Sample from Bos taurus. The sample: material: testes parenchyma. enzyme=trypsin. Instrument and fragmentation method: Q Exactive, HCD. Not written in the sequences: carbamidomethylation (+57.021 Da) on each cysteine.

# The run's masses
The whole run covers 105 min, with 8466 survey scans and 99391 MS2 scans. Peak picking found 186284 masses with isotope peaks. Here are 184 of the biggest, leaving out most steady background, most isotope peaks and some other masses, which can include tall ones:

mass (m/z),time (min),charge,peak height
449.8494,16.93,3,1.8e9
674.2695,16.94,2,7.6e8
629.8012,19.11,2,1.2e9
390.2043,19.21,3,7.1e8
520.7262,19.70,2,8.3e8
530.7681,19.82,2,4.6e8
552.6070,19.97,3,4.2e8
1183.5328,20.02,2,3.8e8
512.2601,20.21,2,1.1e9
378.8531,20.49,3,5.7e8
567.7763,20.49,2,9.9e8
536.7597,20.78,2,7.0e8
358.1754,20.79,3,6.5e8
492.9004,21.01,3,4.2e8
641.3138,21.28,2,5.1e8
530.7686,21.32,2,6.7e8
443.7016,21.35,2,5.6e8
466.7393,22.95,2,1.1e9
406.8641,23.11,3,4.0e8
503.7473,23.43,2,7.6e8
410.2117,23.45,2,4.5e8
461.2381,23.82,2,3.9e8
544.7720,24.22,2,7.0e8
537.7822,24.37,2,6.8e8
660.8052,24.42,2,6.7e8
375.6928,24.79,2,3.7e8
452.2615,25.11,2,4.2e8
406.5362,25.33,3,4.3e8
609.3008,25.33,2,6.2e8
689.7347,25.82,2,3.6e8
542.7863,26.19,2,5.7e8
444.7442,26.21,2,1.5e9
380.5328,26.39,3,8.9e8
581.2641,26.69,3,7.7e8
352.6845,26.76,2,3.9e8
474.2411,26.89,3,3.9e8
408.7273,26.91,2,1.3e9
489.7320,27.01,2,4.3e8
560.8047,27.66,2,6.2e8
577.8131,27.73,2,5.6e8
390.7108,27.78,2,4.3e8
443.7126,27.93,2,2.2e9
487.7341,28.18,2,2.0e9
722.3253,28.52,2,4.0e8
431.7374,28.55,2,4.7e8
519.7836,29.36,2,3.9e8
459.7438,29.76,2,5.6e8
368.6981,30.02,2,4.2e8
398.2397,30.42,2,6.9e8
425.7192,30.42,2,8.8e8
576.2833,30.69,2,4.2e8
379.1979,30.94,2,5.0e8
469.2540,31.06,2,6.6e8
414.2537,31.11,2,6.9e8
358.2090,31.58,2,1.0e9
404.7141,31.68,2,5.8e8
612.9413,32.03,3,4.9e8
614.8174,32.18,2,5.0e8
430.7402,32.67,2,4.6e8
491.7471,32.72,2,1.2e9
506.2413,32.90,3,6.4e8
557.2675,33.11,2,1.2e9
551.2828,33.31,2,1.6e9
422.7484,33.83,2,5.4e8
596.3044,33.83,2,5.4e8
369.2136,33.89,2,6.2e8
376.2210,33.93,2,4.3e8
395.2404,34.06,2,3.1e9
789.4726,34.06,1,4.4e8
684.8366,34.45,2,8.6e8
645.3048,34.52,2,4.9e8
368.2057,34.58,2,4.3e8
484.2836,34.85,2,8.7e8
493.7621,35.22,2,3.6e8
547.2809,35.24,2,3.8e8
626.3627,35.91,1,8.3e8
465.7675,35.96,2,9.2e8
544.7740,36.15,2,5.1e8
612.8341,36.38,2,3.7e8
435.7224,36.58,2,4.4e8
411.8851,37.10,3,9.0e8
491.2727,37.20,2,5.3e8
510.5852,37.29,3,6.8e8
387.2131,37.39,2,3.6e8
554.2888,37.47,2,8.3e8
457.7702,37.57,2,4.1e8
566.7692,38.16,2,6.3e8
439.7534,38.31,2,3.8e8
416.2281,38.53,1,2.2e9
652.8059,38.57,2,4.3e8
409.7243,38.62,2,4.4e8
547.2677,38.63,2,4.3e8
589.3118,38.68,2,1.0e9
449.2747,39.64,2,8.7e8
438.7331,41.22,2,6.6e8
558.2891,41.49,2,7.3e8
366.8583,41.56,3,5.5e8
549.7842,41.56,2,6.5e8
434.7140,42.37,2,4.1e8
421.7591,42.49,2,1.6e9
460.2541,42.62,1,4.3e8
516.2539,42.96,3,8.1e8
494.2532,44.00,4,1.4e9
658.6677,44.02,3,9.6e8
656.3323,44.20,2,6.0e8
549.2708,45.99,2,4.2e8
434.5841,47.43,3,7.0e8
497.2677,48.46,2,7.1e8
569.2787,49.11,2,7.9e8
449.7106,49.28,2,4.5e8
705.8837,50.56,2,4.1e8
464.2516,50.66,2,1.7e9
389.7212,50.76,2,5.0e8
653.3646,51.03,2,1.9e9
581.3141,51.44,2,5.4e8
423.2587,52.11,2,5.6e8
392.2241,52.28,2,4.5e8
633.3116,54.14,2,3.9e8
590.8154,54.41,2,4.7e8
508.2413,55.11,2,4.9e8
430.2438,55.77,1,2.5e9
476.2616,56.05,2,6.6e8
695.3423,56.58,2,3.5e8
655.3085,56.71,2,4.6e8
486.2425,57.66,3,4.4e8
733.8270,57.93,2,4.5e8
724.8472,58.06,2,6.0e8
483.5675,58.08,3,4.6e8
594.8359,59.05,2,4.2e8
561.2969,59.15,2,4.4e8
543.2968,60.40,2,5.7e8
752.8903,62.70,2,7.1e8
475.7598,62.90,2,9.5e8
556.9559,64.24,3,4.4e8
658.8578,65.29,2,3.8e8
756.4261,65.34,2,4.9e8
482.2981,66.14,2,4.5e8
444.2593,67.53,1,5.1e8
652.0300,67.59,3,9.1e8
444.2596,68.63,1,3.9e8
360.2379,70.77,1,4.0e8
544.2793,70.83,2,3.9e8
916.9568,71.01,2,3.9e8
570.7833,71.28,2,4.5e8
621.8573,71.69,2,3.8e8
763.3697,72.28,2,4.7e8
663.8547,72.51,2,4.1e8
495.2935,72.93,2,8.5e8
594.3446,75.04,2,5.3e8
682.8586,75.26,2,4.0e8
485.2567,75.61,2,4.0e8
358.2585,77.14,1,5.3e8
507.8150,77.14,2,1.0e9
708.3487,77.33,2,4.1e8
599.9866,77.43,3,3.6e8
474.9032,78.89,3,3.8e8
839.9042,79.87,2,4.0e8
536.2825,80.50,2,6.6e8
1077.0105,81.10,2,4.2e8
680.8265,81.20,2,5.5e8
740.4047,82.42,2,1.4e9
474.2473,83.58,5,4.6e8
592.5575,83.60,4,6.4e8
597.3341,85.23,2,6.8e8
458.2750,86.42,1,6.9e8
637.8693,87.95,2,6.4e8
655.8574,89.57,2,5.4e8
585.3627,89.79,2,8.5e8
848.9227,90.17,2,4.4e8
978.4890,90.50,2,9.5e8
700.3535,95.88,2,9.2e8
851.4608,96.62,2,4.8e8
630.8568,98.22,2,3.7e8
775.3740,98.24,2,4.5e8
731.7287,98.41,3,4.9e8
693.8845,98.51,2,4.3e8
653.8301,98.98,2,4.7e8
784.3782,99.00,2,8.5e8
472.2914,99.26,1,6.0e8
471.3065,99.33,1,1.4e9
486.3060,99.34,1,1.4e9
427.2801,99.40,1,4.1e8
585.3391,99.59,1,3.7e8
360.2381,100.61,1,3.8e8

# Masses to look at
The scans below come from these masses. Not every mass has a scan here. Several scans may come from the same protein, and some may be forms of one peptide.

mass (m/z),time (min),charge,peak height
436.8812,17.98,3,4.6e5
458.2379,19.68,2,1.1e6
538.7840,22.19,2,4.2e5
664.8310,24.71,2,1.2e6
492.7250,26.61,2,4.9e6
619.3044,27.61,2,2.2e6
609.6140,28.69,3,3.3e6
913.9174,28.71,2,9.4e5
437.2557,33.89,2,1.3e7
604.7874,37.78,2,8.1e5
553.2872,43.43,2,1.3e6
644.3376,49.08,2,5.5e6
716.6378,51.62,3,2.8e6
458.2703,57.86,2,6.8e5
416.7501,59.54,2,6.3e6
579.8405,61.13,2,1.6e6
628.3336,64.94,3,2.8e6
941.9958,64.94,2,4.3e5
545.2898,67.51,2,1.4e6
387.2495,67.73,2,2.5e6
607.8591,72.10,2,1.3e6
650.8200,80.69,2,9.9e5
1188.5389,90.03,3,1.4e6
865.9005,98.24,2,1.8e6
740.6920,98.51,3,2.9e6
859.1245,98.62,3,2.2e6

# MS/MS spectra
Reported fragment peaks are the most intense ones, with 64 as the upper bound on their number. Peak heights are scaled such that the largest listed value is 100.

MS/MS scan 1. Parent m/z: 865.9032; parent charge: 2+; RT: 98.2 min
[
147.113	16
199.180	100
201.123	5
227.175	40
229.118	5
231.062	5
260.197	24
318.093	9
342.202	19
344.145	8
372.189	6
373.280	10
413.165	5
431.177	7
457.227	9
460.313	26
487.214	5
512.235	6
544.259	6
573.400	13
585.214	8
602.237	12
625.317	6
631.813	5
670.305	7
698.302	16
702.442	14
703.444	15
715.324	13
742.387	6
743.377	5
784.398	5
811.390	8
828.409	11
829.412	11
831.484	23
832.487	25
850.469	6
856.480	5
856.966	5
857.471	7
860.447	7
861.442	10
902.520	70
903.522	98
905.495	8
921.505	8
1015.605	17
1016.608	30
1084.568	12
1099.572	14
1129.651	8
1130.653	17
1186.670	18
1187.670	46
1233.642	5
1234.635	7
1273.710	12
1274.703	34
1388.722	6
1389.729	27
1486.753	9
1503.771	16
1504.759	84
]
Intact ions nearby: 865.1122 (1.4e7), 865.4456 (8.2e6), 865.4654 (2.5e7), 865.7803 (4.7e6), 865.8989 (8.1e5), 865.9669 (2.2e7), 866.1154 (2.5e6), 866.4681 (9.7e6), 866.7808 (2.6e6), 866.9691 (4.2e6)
Labelled peaks:
147.113	y1
850.469	y8
921.505	y9
1084.568	y10
Candidates, best first:
#1 EDDTWYAAGILSFDK - 90%
Source protein: Haptoglobin (HP, Q2TBU0)
Likely co-fragmented peptide: LLDDSGNIAEELSILK (2+), giving b2 227.175, y2 260.197, b3 342.202, y3 373.280, b4 457.227, y4 460.313, b5 544.259, y5 573.400, y6 702.442, b7 715.324, b8 828.409, y7 831.484, y8 902.520, y9 1015.605, y10 1129.651, y11 1186.670, y13 1388.722

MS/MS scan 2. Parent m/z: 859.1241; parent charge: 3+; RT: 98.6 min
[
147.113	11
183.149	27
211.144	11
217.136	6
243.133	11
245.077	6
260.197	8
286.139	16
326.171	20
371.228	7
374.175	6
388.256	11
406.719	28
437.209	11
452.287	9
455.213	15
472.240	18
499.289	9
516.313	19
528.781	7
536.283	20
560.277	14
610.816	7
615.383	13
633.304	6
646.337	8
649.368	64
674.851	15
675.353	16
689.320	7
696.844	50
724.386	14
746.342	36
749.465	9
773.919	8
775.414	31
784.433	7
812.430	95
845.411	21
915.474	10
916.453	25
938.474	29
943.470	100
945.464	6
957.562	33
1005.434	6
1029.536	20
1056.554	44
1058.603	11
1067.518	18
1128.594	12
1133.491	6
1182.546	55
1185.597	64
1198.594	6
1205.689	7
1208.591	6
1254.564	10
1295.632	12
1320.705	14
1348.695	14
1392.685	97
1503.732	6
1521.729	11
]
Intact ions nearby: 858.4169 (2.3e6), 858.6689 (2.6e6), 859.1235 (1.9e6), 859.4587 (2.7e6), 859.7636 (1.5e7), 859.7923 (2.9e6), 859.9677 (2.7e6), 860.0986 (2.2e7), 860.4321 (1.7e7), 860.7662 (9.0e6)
Labelled peaks:
183.149	a2
211.144	b2
452.287	b4
560.277	y5
689.320	y6
746.342	y7
749.465	b7
845.411	y8
916.453	y9
1029.536	y10
1128.594	y11
1320.705	a14
1348.695	b14
Candidates, best first:
#1 LPQLPVTPGMEGAGVVIAVGEGVNDR - 90%
Source protein: Synaptic vesicle membrane protein VAT-1 homolog (VAT1, F1MUP9)
Likely co-fragmented peptide: HGLEVIYMIEPIDEYCVQQLK (3+), giving y1 147.113, y2 260.197, y3 388.256, y4 516.313, b5 536.283, y5 615.383, b6 649.368, y6 775.414, b7 812.430, y7 938.474, b8 943.470, b9 1056.554, y8 1067.518, y9 1182.546, b10 1185.597, y10 1295.632, y11 1392.685, y12 1521.729

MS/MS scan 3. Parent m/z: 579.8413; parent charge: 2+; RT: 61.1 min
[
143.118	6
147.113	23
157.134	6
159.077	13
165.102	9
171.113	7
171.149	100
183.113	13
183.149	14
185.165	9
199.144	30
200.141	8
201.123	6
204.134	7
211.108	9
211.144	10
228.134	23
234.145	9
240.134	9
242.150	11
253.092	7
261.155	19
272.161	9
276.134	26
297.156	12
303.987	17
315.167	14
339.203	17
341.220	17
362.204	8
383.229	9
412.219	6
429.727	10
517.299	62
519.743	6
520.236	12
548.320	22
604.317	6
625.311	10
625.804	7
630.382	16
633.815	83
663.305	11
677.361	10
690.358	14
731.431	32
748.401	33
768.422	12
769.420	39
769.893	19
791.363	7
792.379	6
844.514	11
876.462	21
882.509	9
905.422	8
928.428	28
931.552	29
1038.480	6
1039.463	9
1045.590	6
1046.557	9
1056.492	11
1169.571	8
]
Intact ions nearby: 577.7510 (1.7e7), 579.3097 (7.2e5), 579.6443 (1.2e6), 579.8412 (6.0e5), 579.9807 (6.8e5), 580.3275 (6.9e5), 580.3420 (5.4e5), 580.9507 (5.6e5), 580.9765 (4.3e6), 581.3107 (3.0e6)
Labelled peaks:
147.113	y1
200.141	a2
211.108	b2-17
228.134	b2
234.145	y2
297.156	b3-18
315.167	b3
517.299	y5
630.382	y6
731.431	y7
844.514	y8
931.552	y9
1045.590	y10
Candidates, best first:
#1 LNSLTIPSVSK - 99%
Source protein: Guided entry of tail-anchored proteins factor (CAMLG, Q32LF9)
Likely co-fragmented peptide: LGIQAEPLYR (2+), giving b2 171.113, y4 548.320, y5 677.361, y6 748.401, y7 876.462

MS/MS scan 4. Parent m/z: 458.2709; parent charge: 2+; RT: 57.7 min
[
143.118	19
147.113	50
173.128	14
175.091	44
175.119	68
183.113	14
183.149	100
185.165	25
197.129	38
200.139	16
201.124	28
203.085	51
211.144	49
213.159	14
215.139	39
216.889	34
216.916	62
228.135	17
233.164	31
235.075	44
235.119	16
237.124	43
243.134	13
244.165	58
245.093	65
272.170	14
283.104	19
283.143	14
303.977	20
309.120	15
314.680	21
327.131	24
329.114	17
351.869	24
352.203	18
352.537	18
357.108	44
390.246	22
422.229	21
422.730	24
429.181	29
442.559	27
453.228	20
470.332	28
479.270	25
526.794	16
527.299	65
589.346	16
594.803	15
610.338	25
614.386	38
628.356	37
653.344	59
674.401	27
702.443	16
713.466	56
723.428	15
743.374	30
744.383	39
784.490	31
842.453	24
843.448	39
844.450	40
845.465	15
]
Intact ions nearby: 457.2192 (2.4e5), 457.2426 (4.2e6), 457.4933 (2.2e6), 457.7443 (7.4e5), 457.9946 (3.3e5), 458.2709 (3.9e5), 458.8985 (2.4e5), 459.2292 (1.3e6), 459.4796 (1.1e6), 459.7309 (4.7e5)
Labelled peaks:
147.113	y1
175.091	a2
203.085	b2
470.332	y4
614.386	y6
713.466	y7
784.490	y8
Candidates, best first:
#1 MAVGSPLLK - 90%
Source protein: Large ribosomal subunit protein mL66 (MRPS18A, P82919)
Likely co-fragmented peptide: ETNLDSLPLVDTHSKR (4+), giving y1 175.119, y3 390.246, y5 628.356, y6 743.374, y7 842.453

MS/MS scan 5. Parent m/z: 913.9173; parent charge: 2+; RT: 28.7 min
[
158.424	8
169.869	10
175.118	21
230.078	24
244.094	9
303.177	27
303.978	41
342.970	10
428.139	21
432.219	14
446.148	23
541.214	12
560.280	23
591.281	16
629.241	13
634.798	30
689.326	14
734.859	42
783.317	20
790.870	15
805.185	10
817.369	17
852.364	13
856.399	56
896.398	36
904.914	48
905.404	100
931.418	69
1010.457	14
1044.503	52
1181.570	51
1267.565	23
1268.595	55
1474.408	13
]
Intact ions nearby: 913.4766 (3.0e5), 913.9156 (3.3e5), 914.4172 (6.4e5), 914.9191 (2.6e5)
Labelled peaks:
175.118	y1
230.078	b2
244.094	internal NE
303.177	y2
428.139	b4-18
432.219	y3
446.148	b4
560.280	y4
591.281	y9^2
629.241	b6-17
634.798	y10^2
689.326	y5
734.859	y12^2
783.317	b7
790.870	y13-17^2
817.369	y6
856.399	y14^2
896.398	b8
904.914	precursor-18^2
905.404	precursor-17^2
931.418	y7
1010.457	b9
1044.503	y8
1181.570	y9
1267.565	b11
1268.595	y10
Candidates, best first:
#1 DNESLSHLNQEQEQR - 99%
Source protein: Golgin A2 (GOLGA2, A0A3Q1LTM9)

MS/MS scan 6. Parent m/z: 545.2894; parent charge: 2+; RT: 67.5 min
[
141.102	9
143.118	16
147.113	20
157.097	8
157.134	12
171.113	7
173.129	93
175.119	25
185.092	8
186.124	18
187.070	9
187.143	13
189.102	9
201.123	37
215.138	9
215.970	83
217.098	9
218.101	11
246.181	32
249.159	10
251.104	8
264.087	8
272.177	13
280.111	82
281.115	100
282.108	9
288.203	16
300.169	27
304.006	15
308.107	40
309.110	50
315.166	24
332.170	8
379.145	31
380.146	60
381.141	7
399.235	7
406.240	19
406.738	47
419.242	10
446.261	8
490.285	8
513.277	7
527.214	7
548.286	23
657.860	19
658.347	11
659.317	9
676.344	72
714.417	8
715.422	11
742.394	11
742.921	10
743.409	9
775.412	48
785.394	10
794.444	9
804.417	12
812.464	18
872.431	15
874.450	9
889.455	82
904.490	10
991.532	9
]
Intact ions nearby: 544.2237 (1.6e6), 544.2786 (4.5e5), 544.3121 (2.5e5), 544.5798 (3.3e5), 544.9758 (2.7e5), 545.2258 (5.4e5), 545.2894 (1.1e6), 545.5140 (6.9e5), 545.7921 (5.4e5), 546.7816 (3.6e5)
Labelled peaks:
173.129	a2
175.119	y1
201.123	b2
288.203	y2
315.166	b3
419.242	y3
548.286	y4
659.317	y5-17
676.344	y5
775.412	y6
872.431	y7-17
889.455	y7
Candidates, best first:
#1 SLNVQEMLR - 99%
Source protein: Cholesterol side-chain cleavage enzyme, mitochondrial (CYP11A1, P00189)

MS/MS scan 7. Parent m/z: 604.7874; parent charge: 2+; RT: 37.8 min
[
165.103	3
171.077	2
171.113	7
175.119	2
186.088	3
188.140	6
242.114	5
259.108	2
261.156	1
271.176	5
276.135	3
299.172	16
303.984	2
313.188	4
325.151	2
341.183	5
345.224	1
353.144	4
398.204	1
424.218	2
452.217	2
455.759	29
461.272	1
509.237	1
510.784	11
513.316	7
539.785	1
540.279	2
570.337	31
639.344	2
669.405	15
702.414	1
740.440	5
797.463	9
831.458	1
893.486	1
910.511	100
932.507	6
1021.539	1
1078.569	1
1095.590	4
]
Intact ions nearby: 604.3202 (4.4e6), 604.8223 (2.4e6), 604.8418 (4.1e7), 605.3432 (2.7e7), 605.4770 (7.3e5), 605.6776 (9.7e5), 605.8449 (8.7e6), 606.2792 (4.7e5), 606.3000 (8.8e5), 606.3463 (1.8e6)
Labelled peaks:
461.272	y4
702.414	y6
831.458	y7
Candidates, best first:
#1 MMDEIQSNLK - 75%
Source protein: RING finger protein 17 (RNF17, E1BFJ4), if the peptide is right

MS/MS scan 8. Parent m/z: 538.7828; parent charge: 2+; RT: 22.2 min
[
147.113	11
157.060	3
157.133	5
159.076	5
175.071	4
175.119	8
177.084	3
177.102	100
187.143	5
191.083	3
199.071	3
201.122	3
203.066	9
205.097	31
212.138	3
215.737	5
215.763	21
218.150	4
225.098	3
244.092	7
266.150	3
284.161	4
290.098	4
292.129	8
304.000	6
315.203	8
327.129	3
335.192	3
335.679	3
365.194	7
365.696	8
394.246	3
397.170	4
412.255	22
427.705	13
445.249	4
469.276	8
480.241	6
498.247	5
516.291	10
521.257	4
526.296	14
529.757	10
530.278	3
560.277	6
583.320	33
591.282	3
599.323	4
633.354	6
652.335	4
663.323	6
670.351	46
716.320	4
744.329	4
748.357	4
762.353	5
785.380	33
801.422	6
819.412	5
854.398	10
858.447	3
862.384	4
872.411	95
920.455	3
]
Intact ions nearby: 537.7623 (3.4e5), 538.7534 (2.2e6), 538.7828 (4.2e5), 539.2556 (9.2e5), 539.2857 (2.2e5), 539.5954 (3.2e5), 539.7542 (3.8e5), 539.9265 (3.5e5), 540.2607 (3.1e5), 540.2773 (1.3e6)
Labelled peaks:
147.113	y1
335.192	y3
480.241	y11-18^2
633.354	y7
819.412	y9
920.455	y10
Candidates, best first:
#1 VGTGEGAGISTK - 90%
Source protein: Cholesterol side-chain cleavage enzyme, mitochondrial (CYP11A1, P00189)

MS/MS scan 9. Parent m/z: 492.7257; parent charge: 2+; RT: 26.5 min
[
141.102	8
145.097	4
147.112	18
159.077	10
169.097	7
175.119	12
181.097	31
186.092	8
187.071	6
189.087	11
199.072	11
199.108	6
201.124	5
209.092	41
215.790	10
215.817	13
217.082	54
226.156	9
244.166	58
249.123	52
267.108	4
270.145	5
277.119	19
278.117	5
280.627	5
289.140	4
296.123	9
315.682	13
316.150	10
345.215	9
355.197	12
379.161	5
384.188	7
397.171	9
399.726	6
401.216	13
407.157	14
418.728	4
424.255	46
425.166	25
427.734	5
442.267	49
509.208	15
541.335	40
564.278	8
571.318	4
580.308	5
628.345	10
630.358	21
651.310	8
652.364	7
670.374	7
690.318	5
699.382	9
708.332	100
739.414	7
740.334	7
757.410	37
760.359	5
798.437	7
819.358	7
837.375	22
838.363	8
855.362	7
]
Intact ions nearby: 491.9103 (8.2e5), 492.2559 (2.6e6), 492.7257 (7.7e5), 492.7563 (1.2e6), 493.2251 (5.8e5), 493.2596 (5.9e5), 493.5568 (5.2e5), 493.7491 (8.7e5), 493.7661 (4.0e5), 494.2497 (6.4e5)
Labelled peaks:
175.119	y1
249.123	a2
277.119	b2
384.188	y3-17
401.216	y3
564.278	y4
651.310	y5
690.318	y6-18
708.332	y6
819.358	y7-18
837.375	y7
Candidates, best first:
#1 FEGSYPER - 99%
Source protein: Cholesterol side-chain cleavage enzyme, mitochondrial (CYP11A1, P00189)
Likely co-fragmented peptide: EPSEVPTPK (2+), giving y1 147.112, y2 244.166, y3 345.215, y4 442.267, y5 541.335, y6 670.374, y7 757.410

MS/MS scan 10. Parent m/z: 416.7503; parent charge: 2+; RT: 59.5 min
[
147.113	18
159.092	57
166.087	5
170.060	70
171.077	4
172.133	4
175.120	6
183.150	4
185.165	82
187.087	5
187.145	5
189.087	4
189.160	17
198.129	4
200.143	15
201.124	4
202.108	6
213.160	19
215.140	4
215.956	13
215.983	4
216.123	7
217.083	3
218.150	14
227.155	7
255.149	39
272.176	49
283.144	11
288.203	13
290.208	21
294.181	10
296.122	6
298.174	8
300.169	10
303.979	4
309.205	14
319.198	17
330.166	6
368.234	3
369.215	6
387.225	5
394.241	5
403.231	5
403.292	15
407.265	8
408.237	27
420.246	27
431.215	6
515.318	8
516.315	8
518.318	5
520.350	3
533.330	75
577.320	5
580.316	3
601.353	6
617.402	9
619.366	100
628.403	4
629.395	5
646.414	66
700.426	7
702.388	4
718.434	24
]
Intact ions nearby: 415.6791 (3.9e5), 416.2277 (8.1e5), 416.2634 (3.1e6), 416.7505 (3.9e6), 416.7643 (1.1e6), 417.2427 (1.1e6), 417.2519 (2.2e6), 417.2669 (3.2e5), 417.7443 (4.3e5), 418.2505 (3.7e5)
Labelled peaks:
147.113	y1
159.092	imm W
201.124	y2-17
218.150	y2
272.176	a2
300.169	b2
319.198	y3
387.225	internal LTTA
408.237	precursor-17^2
420.246	y4
515.318	y5-18
533.330	y5
628.403	y6-18
646.414	y6
Candidates, best first:
#1 WLLTTAK - 99%
Source protein: Haptoglobin (HP, Q2TBU0)

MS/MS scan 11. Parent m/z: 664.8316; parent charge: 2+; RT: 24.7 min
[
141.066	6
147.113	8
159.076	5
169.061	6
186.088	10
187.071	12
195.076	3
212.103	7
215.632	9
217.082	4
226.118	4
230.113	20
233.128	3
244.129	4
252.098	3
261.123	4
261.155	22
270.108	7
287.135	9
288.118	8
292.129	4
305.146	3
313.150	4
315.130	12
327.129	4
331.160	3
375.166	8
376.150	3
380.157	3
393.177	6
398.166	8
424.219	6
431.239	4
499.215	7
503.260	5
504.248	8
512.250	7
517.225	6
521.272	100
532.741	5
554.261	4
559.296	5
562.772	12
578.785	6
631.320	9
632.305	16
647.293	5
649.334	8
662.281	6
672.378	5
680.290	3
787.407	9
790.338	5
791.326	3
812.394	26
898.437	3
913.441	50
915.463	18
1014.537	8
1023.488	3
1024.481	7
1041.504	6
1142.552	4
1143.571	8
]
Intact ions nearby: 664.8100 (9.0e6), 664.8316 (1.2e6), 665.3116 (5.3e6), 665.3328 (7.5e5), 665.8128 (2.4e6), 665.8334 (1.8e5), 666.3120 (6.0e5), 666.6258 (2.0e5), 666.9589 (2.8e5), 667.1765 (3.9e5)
Labelled peaks:
169.061	b2-17
186.088	b2
287.135	a3
315.130	b3
431.239	y3
559.296	y4
672.378	y5
787.407	y6
898.437	b8
915.463	y7
1014.537	y8
1143.571	y9
Candidates, best first:
#1 GQEVQDLQQQR - 99%
Source protein: Golgin A2 (GOLGA2, A0A3Q1LTM9)
Likely co-fragmented peptide: ADTQTYQPYNK (2+), giving y1 147.113, b2 187.071, y2 261.155, b3 288.118, y3 424.219, b5 517.225, y4 521.272, y5 649.334, b6 680.290, y6 812.394, y7 913.441, y8 1041.504, y9 1142.552

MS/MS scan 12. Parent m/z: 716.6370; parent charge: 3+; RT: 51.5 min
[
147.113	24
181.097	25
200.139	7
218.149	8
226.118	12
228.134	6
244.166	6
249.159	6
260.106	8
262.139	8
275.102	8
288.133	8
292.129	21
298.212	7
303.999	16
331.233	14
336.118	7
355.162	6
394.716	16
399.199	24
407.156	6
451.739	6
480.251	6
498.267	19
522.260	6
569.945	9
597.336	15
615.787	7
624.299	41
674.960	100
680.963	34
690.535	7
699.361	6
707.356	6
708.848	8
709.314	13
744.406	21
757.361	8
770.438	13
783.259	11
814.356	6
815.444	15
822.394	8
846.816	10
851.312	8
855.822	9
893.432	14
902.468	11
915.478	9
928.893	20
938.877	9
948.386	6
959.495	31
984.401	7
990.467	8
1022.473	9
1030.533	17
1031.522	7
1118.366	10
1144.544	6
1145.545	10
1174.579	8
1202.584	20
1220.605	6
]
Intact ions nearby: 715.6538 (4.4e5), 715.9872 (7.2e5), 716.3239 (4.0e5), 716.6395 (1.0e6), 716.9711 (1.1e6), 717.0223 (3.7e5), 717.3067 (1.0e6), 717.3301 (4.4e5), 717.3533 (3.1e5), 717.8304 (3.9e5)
Labelled peaks:
147.113	y1
262.139	y2
275.102	b2-17
292.129	b2
336.118	internal YGD
399.199	y3
407.156	b3
451.739	y8^2
480.251	y9^2
498.267	y4
597.336	y5
744.406	y6
783.259	b6
815.444	y7
902.468	y8
928.893	y17^2
959.495	y9
984.401	y18-17^2
1030.533	y10
1118.366	b9
1202.584	y12
Candidates, best first:
#1 YQDDTCYGDAGSAFVVHDK - 99%
Source protein: Haptoglobin (HP, Q2TBU0)

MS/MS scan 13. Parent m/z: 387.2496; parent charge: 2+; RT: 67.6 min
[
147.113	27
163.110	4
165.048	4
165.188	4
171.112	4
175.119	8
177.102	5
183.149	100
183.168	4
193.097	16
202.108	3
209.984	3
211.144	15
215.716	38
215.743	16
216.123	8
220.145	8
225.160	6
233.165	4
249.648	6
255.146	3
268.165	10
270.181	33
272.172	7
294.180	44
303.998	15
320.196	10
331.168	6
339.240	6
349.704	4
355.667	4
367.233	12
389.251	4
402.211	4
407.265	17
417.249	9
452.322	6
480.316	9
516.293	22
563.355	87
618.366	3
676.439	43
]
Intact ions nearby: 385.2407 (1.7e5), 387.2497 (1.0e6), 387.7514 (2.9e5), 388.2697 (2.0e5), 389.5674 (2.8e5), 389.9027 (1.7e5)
Labelled peaks:
147.113	y1
171.112	internal IG
183.149	a2
211.144	b2
268.165	b3
270.181	internal IGV
294.180	y2
339.240	a4
367.233	b4
407.265	y3
417.249	internal GVLF
452.322	a5
480.316	b5
563.355	y5
676.439	y6
Candidates, best first:
#1 PIGVLFK - 99%
Source protein: Cholesterol side-chain cleavage enzyme, mitochondrial (CYP11A1, P00189)

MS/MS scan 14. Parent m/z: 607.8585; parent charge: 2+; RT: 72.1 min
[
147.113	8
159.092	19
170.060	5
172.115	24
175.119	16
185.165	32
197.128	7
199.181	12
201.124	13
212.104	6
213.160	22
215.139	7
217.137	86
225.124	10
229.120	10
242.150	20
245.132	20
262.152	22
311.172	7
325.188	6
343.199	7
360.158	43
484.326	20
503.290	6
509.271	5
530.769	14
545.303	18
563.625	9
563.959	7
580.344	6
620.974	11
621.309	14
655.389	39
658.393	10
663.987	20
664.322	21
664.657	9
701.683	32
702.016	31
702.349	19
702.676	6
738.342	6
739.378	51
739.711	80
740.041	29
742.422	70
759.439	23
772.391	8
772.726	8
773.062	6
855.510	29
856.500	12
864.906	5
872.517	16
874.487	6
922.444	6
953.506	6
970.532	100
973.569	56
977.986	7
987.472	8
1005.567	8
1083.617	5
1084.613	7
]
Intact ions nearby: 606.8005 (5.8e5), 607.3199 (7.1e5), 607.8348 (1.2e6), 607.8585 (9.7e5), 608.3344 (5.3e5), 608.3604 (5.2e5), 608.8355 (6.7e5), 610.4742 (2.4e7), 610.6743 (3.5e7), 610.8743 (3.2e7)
Labelled peaks:
175.119	y1
225.124	b2-17
242.150	b2
325.188	b3-18
343.199	b3
545.303	y5
658.393	y6
742.422	y7-17
759.439	y7
872.517	y8
973.569	y9
1083.617	y10-18
1084.613	y10-17
Candidates, best first:
#1 LQTLTLGLAER - 99%
Source protein: C11H9ORF142 protein (PAXX, A6QQL6)

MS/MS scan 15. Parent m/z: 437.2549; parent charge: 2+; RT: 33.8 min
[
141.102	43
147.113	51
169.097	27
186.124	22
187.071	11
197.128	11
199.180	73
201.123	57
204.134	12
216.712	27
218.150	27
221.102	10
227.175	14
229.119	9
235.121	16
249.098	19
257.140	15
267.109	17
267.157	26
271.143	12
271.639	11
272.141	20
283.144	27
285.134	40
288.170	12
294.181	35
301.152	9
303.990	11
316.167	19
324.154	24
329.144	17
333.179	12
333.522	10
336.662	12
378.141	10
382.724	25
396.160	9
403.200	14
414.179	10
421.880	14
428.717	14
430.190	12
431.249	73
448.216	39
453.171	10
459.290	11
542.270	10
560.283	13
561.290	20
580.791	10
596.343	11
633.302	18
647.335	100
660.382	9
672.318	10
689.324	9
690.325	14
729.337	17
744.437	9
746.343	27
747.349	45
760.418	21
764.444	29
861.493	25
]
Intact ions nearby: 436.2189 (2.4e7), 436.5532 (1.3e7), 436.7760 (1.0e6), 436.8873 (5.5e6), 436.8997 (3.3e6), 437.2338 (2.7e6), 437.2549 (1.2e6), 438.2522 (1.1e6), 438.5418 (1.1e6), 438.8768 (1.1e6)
Labelled peaks:
147.113	y1
199.180	a2
201.123	y2-17
218.150	y2
227.175	b2
333.179	y3
647.335	y7
760.418	y8
Candidates, best first:
#1 IIGGSLDAK - 98%
Source protein: Haptoglobin (HP, Q2TBU0)

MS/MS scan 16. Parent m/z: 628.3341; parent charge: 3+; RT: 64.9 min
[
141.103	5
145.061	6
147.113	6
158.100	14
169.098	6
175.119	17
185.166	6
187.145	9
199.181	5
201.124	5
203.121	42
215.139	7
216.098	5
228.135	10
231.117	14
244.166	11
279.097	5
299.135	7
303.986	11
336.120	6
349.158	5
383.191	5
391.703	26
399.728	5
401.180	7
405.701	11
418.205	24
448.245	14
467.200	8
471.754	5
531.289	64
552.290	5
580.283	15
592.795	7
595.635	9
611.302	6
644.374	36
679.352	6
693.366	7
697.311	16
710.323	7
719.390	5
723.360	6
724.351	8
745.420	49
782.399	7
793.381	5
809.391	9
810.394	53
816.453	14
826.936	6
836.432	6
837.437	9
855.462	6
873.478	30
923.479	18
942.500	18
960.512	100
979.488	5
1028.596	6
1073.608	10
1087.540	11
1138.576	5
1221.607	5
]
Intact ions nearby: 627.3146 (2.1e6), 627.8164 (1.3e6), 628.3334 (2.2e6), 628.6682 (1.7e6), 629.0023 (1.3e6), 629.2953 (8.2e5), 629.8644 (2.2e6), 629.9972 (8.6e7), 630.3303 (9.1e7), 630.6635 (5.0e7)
Labelled peaks:
145.061	internal SG
175.119	y1
187.145	internal TL-28
201.124	internal IS
203.121	a2
215.139	internal TL
216.098	internal SQ
228.135	internal NL
231.117	b2
349.158	b6^2
399.728	y7-18^2
401.180	y3-17
405.701	b7^2
418.205	y3
467.200	internal SQHN
471.754	y9-18^2
531.289	y4
611.302	b12-18^2
644.374	y5
697.311	b6
719.390	y13^2
745.420	y6
782.399	a7
810.394	b7
816.453	y7
826.936	y15^2
855.462	y8-18
873.478	y8
923.479	b8
942.500	y9-18
960.512	y9
1073.608	y10
1138.576	b11
1221.607	b12-18
Candidates, best first:
#1 MVSQHNLISGATLINER - 99%
Source protein: Haptoglobin (HP, Q2TBU0)
Likely co-fragmented peptide: YDGLVGM(ox)FDPK (2+), giving y1 147.113, y2 244.166, b2 279.097, b3 336.120, y6 710.323, y7 809.391, y9 979.488

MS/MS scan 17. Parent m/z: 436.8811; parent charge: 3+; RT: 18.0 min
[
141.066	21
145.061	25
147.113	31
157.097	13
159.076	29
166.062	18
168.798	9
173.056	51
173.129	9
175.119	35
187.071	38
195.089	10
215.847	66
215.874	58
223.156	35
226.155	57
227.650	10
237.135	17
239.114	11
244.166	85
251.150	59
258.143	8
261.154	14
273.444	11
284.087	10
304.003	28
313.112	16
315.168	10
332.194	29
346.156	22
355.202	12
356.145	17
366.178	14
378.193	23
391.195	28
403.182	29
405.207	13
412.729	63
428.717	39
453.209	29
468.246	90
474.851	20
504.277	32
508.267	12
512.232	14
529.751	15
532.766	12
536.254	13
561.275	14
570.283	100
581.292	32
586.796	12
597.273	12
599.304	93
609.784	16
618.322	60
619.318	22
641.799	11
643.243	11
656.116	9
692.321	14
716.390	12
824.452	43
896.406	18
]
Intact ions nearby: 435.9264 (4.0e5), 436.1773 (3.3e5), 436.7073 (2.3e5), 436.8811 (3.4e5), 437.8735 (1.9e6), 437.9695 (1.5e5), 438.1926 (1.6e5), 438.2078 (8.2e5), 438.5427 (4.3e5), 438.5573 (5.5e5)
Labelled peaks:
175.119	y1
223.156	a2
251.150	b2
315.168	internal NIS
378.193	y6^2
391.195	y3
403.182	b7^2
428.717	y7^2
453.209	b4
504.277	y4
529.751	y9^2
618.322	y5
Candidates, best first:
#1 HLSDTHNISER - 99%
Source protein: Zinc finger protein 131 (ZNF131, A0A3Q1LUV9)

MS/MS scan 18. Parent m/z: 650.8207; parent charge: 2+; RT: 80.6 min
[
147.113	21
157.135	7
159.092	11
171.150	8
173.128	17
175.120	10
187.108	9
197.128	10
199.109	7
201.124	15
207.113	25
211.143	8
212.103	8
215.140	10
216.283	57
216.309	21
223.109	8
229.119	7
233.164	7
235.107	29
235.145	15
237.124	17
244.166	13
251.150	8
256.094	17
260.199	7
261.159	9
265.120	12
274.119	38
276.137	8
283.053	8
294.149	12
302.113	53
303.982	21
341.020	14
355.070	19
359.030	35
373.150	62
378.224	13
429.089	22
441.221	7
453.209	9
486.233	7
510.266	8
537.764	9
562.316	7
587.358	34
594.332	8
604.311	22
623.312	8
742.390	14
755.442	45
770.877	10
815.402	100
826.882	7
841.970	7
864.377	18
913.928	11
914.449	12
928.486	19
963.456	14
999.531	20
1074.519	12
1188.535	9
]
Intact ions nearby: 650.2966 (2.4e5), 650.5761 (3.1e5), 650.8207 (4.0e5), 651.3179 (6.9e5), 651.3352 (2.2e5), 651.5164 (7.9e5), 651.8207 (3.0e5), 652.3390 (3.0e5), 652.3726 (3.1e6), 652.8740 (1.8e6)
Labelled peaks:
147.113	y1
159.092	imm W
274.119	a2
294.149	y5-17^2
302.113	b2
373.150	b3
486.233	b4
604.311	y5
815.402	y7
864.377	b8-17
928.486	y8
999.531	y9
Candidates, best first:
#1 DWALPNPSWSK - 99%
Source protein: Acyl-coenzyme A thioesterase THEM4 (THEM4, A1A4L1)

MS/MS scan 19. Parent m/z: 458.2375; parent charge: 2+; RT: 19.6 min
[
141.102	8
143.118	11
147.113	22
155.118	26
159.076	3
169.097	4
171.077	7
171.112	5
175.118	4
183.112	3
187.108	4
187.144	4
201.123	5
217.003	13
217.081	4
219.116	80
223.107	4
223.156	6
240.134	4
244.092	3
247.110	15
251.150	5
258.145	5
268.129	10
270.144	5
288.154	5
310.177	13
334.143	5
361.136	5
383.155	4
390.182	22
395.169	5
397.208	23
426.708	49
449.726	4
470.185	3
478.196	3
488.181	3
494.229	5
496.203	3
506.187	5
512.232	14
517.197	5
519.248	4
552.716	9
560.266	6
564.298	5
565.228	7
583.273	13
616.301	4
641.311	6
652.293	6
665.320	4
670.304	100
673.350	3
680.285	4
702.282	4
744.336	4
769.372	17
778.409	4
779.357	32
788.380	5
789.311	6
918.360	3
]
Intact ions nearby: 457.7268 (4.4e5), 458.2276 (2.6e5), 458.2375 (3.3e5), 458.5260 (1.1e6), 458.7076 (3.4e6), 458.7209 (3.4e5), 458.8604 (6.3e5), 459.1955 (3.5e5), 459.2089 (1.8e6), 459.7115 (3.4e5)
Labelled peaks:
147.113	y1
223.156	a2
251.150	b2
258.145	y2-17
449.726	precursor-17^2
494.229	b4
519.248	y4-17
641.311	b5
665.320	y5
769.372	b6
778.409	y6
Candidates, best first:
#1 HIENFQK - 90%
Source protein: Cholesterol side-chain cleavage enzyme, mitochondrial (CYP11A1, P00189)
Likely co-fragmented peptide: M(ox)VSADSYK (2+), giving b2 247.110, y2 310.177, b3 334.143, y3 397.208, y4 512.232, y5 583.273, y6 670.304

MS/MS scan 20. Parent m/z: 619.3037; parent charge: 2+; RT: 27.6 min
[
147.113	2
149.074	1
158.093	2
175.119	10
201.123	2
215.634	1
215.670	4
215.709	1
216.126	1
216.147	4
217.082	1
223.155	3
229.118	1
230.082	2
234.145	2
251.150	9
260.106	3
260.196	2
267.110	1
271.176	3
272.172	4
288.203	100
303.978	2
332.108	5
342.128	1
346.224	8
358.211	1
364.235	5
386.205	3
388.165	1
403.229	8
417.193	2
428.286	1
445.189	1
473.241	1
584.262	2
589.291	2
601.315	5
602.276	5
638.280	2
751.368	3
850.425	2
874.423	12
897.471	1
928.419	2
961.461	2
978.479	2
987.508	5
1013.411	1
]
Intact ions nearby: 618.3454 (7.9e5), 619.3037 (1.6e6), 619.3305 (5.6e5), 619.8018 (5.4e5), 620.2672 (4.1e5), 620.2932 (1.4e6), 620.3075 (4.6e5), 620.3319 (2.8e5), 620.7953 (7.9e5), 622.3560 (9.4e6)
Labelled peaks:
147.113	y1
234.145	y2
260.106	b2
388.165	b3
638.280	y5
751.368	y6
850.425	y7
961.461	y8-17
Candidates, best first:
#1 MQQVLEQM(ox)SK - 90%
Source protein: Golgin A2 (GOLGA2, A0A3Q1LTM9)

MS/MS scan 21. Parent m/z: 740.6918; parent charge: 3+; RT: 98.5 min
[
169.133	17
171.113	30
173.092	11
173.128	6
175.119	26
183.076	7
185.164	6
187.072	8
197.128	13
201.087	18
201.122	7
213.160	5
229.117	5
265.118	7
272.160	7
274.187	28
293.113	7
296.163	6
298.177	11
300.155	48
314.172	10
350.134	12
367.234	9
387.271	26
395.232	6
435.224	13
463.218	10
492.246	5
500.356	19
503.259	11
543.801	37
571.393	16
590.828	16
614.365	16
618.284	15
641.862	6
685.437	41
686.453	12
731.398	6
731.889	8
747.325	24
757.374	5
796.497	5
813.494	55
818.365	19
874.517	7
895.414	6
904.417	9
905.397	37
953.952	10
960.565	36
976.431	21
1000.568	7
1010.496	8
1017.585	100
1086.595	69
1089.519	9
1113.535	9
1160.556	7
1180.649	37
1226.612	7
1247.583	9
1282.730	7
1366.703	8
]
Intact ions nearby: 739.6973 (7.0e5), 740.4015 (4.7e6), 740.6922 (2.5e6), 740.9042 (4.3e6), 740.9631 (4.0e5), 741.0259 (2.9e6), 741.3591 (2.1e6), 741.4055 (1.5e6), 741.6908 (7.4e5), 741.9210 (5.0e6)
Labelled peaks:
173.092	a2
175.119	y1
183.076	b2-18
201.087	b2
272.160	internal SAL
296.163	b3-18
314.172	b3
395.232	b4-18
503.259	y4
618.284	y5
747.325	y6
818.365	y7
895.414	y16-18^2
904.417	y16^2
905.397	y8
953.952	y17^2
976.431	y9
1010.496	y18^2
1089.519	y10
1113.535	b10-18
1160.556	y11
1226.612	b11-18
1247.583	y12
Candidates, best first:
#1 EALVEFFHSALASAEDEQAR - 99%
Source protein: Golgin A2 (GOLGA2, A0A3Q1LTM9)
Likely co-fragmented peptide: LGEYGFQNALIVR (2+), giving b2 171.113, y2 274.187, b3 300.155, y3 387.271, b4 463.218, y4 500.356, y5 571.393, y6 685.437, y7 813.494, y8 960.565, y9 1017.585, y10 1180.649

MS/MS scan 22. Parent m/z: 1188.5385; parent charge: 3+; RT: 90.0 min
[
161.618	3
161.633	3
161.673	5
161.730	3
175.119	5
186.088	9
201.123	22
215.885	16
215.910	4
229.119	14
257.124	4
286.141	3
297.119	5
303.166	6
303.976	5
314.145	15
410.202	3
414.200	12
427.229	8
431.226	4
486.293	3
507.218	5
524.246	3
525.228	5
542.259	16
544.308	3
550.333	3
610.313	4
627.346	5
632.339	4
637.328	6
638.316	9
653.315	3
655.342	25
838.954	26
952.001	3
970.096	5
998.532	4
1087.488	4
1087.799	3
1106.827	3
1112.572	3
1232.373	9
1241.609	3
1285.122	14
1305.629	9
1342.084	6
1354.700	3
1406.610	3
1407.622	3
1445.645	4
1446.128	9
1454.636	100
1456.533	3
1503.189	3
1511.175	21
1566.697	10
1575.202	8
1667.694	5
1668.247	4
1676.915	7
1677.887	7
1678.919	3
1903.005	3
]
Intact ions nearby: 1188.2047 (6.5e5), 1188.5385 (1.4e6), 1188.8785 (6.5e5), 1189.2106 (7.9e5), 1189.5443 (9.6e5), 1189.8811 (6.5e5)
Labelled peaks:
175.119	y1
410.202	b4-17
427.229	b4
550.333	y4
838.954	y14^2
952.001	y16^2
998.532	y8
1112.572	y9
1241.609	y10
1354.700	y11
1676.915	y14
1903.005	y16
Candidates, best first:
#1 IGQQLPECEEDDSCPEPPKIENGYVEYLVR - 90%
Source protein: Haptoglobin (HP, Q2TBU0)

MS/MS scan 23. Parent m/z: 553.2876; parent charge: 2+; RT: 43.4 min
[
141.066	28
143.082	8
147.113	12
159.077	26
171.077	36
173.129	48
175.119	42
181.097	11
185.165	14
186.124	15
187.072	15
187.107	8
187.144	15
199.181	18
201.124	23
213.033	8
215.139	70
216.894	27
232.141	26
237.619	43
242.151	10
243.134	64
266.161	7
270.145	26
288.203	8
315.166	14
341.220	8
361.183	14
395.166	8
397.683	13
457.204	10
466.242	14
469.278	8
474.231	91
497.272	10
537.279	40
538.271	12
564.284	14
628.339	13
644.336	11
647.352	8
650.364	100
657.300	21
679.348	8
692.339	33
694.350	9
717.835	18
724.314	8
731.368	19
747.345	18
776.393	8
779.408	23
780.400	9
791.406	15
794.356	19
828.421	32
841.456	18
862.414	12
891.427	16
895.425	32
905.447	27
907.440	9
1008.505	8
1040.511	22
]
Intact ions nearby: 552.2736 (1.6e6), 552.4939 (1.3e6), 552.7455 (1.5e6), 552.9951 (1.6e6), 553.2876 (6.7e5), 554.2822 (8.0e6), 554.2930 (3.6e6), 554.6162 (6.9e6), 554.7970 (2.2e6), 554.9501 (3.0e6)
Relative to scan 6, this peptide measures about 16.00 Da heavier. The peaks in common include that scan's b2, b3, y1 and y2. Moved by the same mass: that scan's y4 to 564.284, y5 to 692.339, y6 to 791.406, y7 to 905.447.
Labelled peaks:
173.129	a2
175.119	y1
201.124	b2
288.203	y2
315.166	b3
564.284	y4
628.339	y5-64
692.339	y5
791.406	y6
841.456	y7-64
905.447	y7
Candidates, best first:
#1 SLNVQEM(ox)LR - 99%
Source protein: Cholesterol side-chain cleavage enzyme, mitochondrial (CYP11A1, P00189)

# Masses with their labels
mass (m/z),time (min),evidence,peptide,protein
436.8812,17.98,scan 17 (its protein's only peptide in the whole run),HLSDTHNISER,ZNF131 (rests on one peptide)
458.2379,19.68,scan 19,HIENFQK,CYP11A1
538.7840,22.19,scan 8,VGTGEGAGISTK,CYP11A1
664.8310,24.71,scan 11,GQEVQDLQQQR,GOLGA2
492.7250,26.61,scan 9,FEGSYPER,CYP11A1
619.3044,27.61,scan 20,MQQVLEQM(ox)SK,GOLGA2
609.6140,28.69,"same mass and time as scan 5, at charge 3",DNESLSHLNQEQEQR,GOLGA2
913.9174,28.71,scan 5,DNESLSHLNQEQEQR,GOLGA2
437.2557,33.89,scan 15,IIGGSLDAK,HP
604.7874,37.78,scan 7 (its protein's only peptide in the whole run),MMDEIQSNLK (uncertain),"RNF17, if the peptide is right (rests on one peptide)"
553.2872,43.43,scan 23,SLNVQEM(ox)LR,CYP11A1
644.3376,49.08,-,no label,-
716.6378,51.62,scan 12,YQDDTCYGDAGSAFVVHDK,HP
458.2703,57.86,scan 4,MAVGSPLLK,MRPS18A
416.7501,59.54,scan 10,WLLTTAK,HP
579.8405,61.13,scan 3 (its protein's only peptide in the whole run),LNSLTIPSVSK,CAMLG (rests on one peptide)
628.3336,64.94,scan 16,MVSQHNLISGATLINER,HP
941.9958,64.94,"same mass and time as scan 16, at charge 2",MVSQHNLISGATLINER,HP
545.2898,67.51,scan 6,SLNVQEMLR,CYP11A1
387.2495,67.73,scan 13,PIGVLFK,CYP11A1
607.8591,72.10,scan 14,LQTLTLGLAER,PAXX
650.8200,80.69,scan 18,DWALPNPSWSK,THEM4
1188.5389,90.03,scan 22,IGQQLPECEEDDSCPEPPKIENGYVEYLVR,HP
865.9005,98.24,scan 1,EDDTWYAAGILSFDK,HP
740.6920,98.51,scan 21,EALVEFFHSALASAEDEQAR,GOLGA2
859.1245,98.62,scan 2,LPQLPVTPGMEGAGVVIAVGEGVNDR,VAT1

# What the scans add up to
- Scans 1, 10, 12, 15, 16 and 22: 6 peptides of Haptoglobin (HP, Q2TBU0). These scans cover residues 74-103, 157-165, 174-197 and 341-374 of its 401 residues.
- Scans 5, 11, 20 and 21: 4 peptides of Golgin A2 (GOLGA2, A0A3Q1LTM9). These scans cover residues 444-453, 522-536, 635-645 and 765-784 of its 1032 residues.
- Scans 6, 8, 9, 13, 19 and 23: 5 peptides of Cholesterol side-chain cleavage enzyme, mitochondrial (CYP11A1, P00189). These scans cover residues 32-43, 78-84, 113-120, 136-142 and 344-352 of its 520 residues.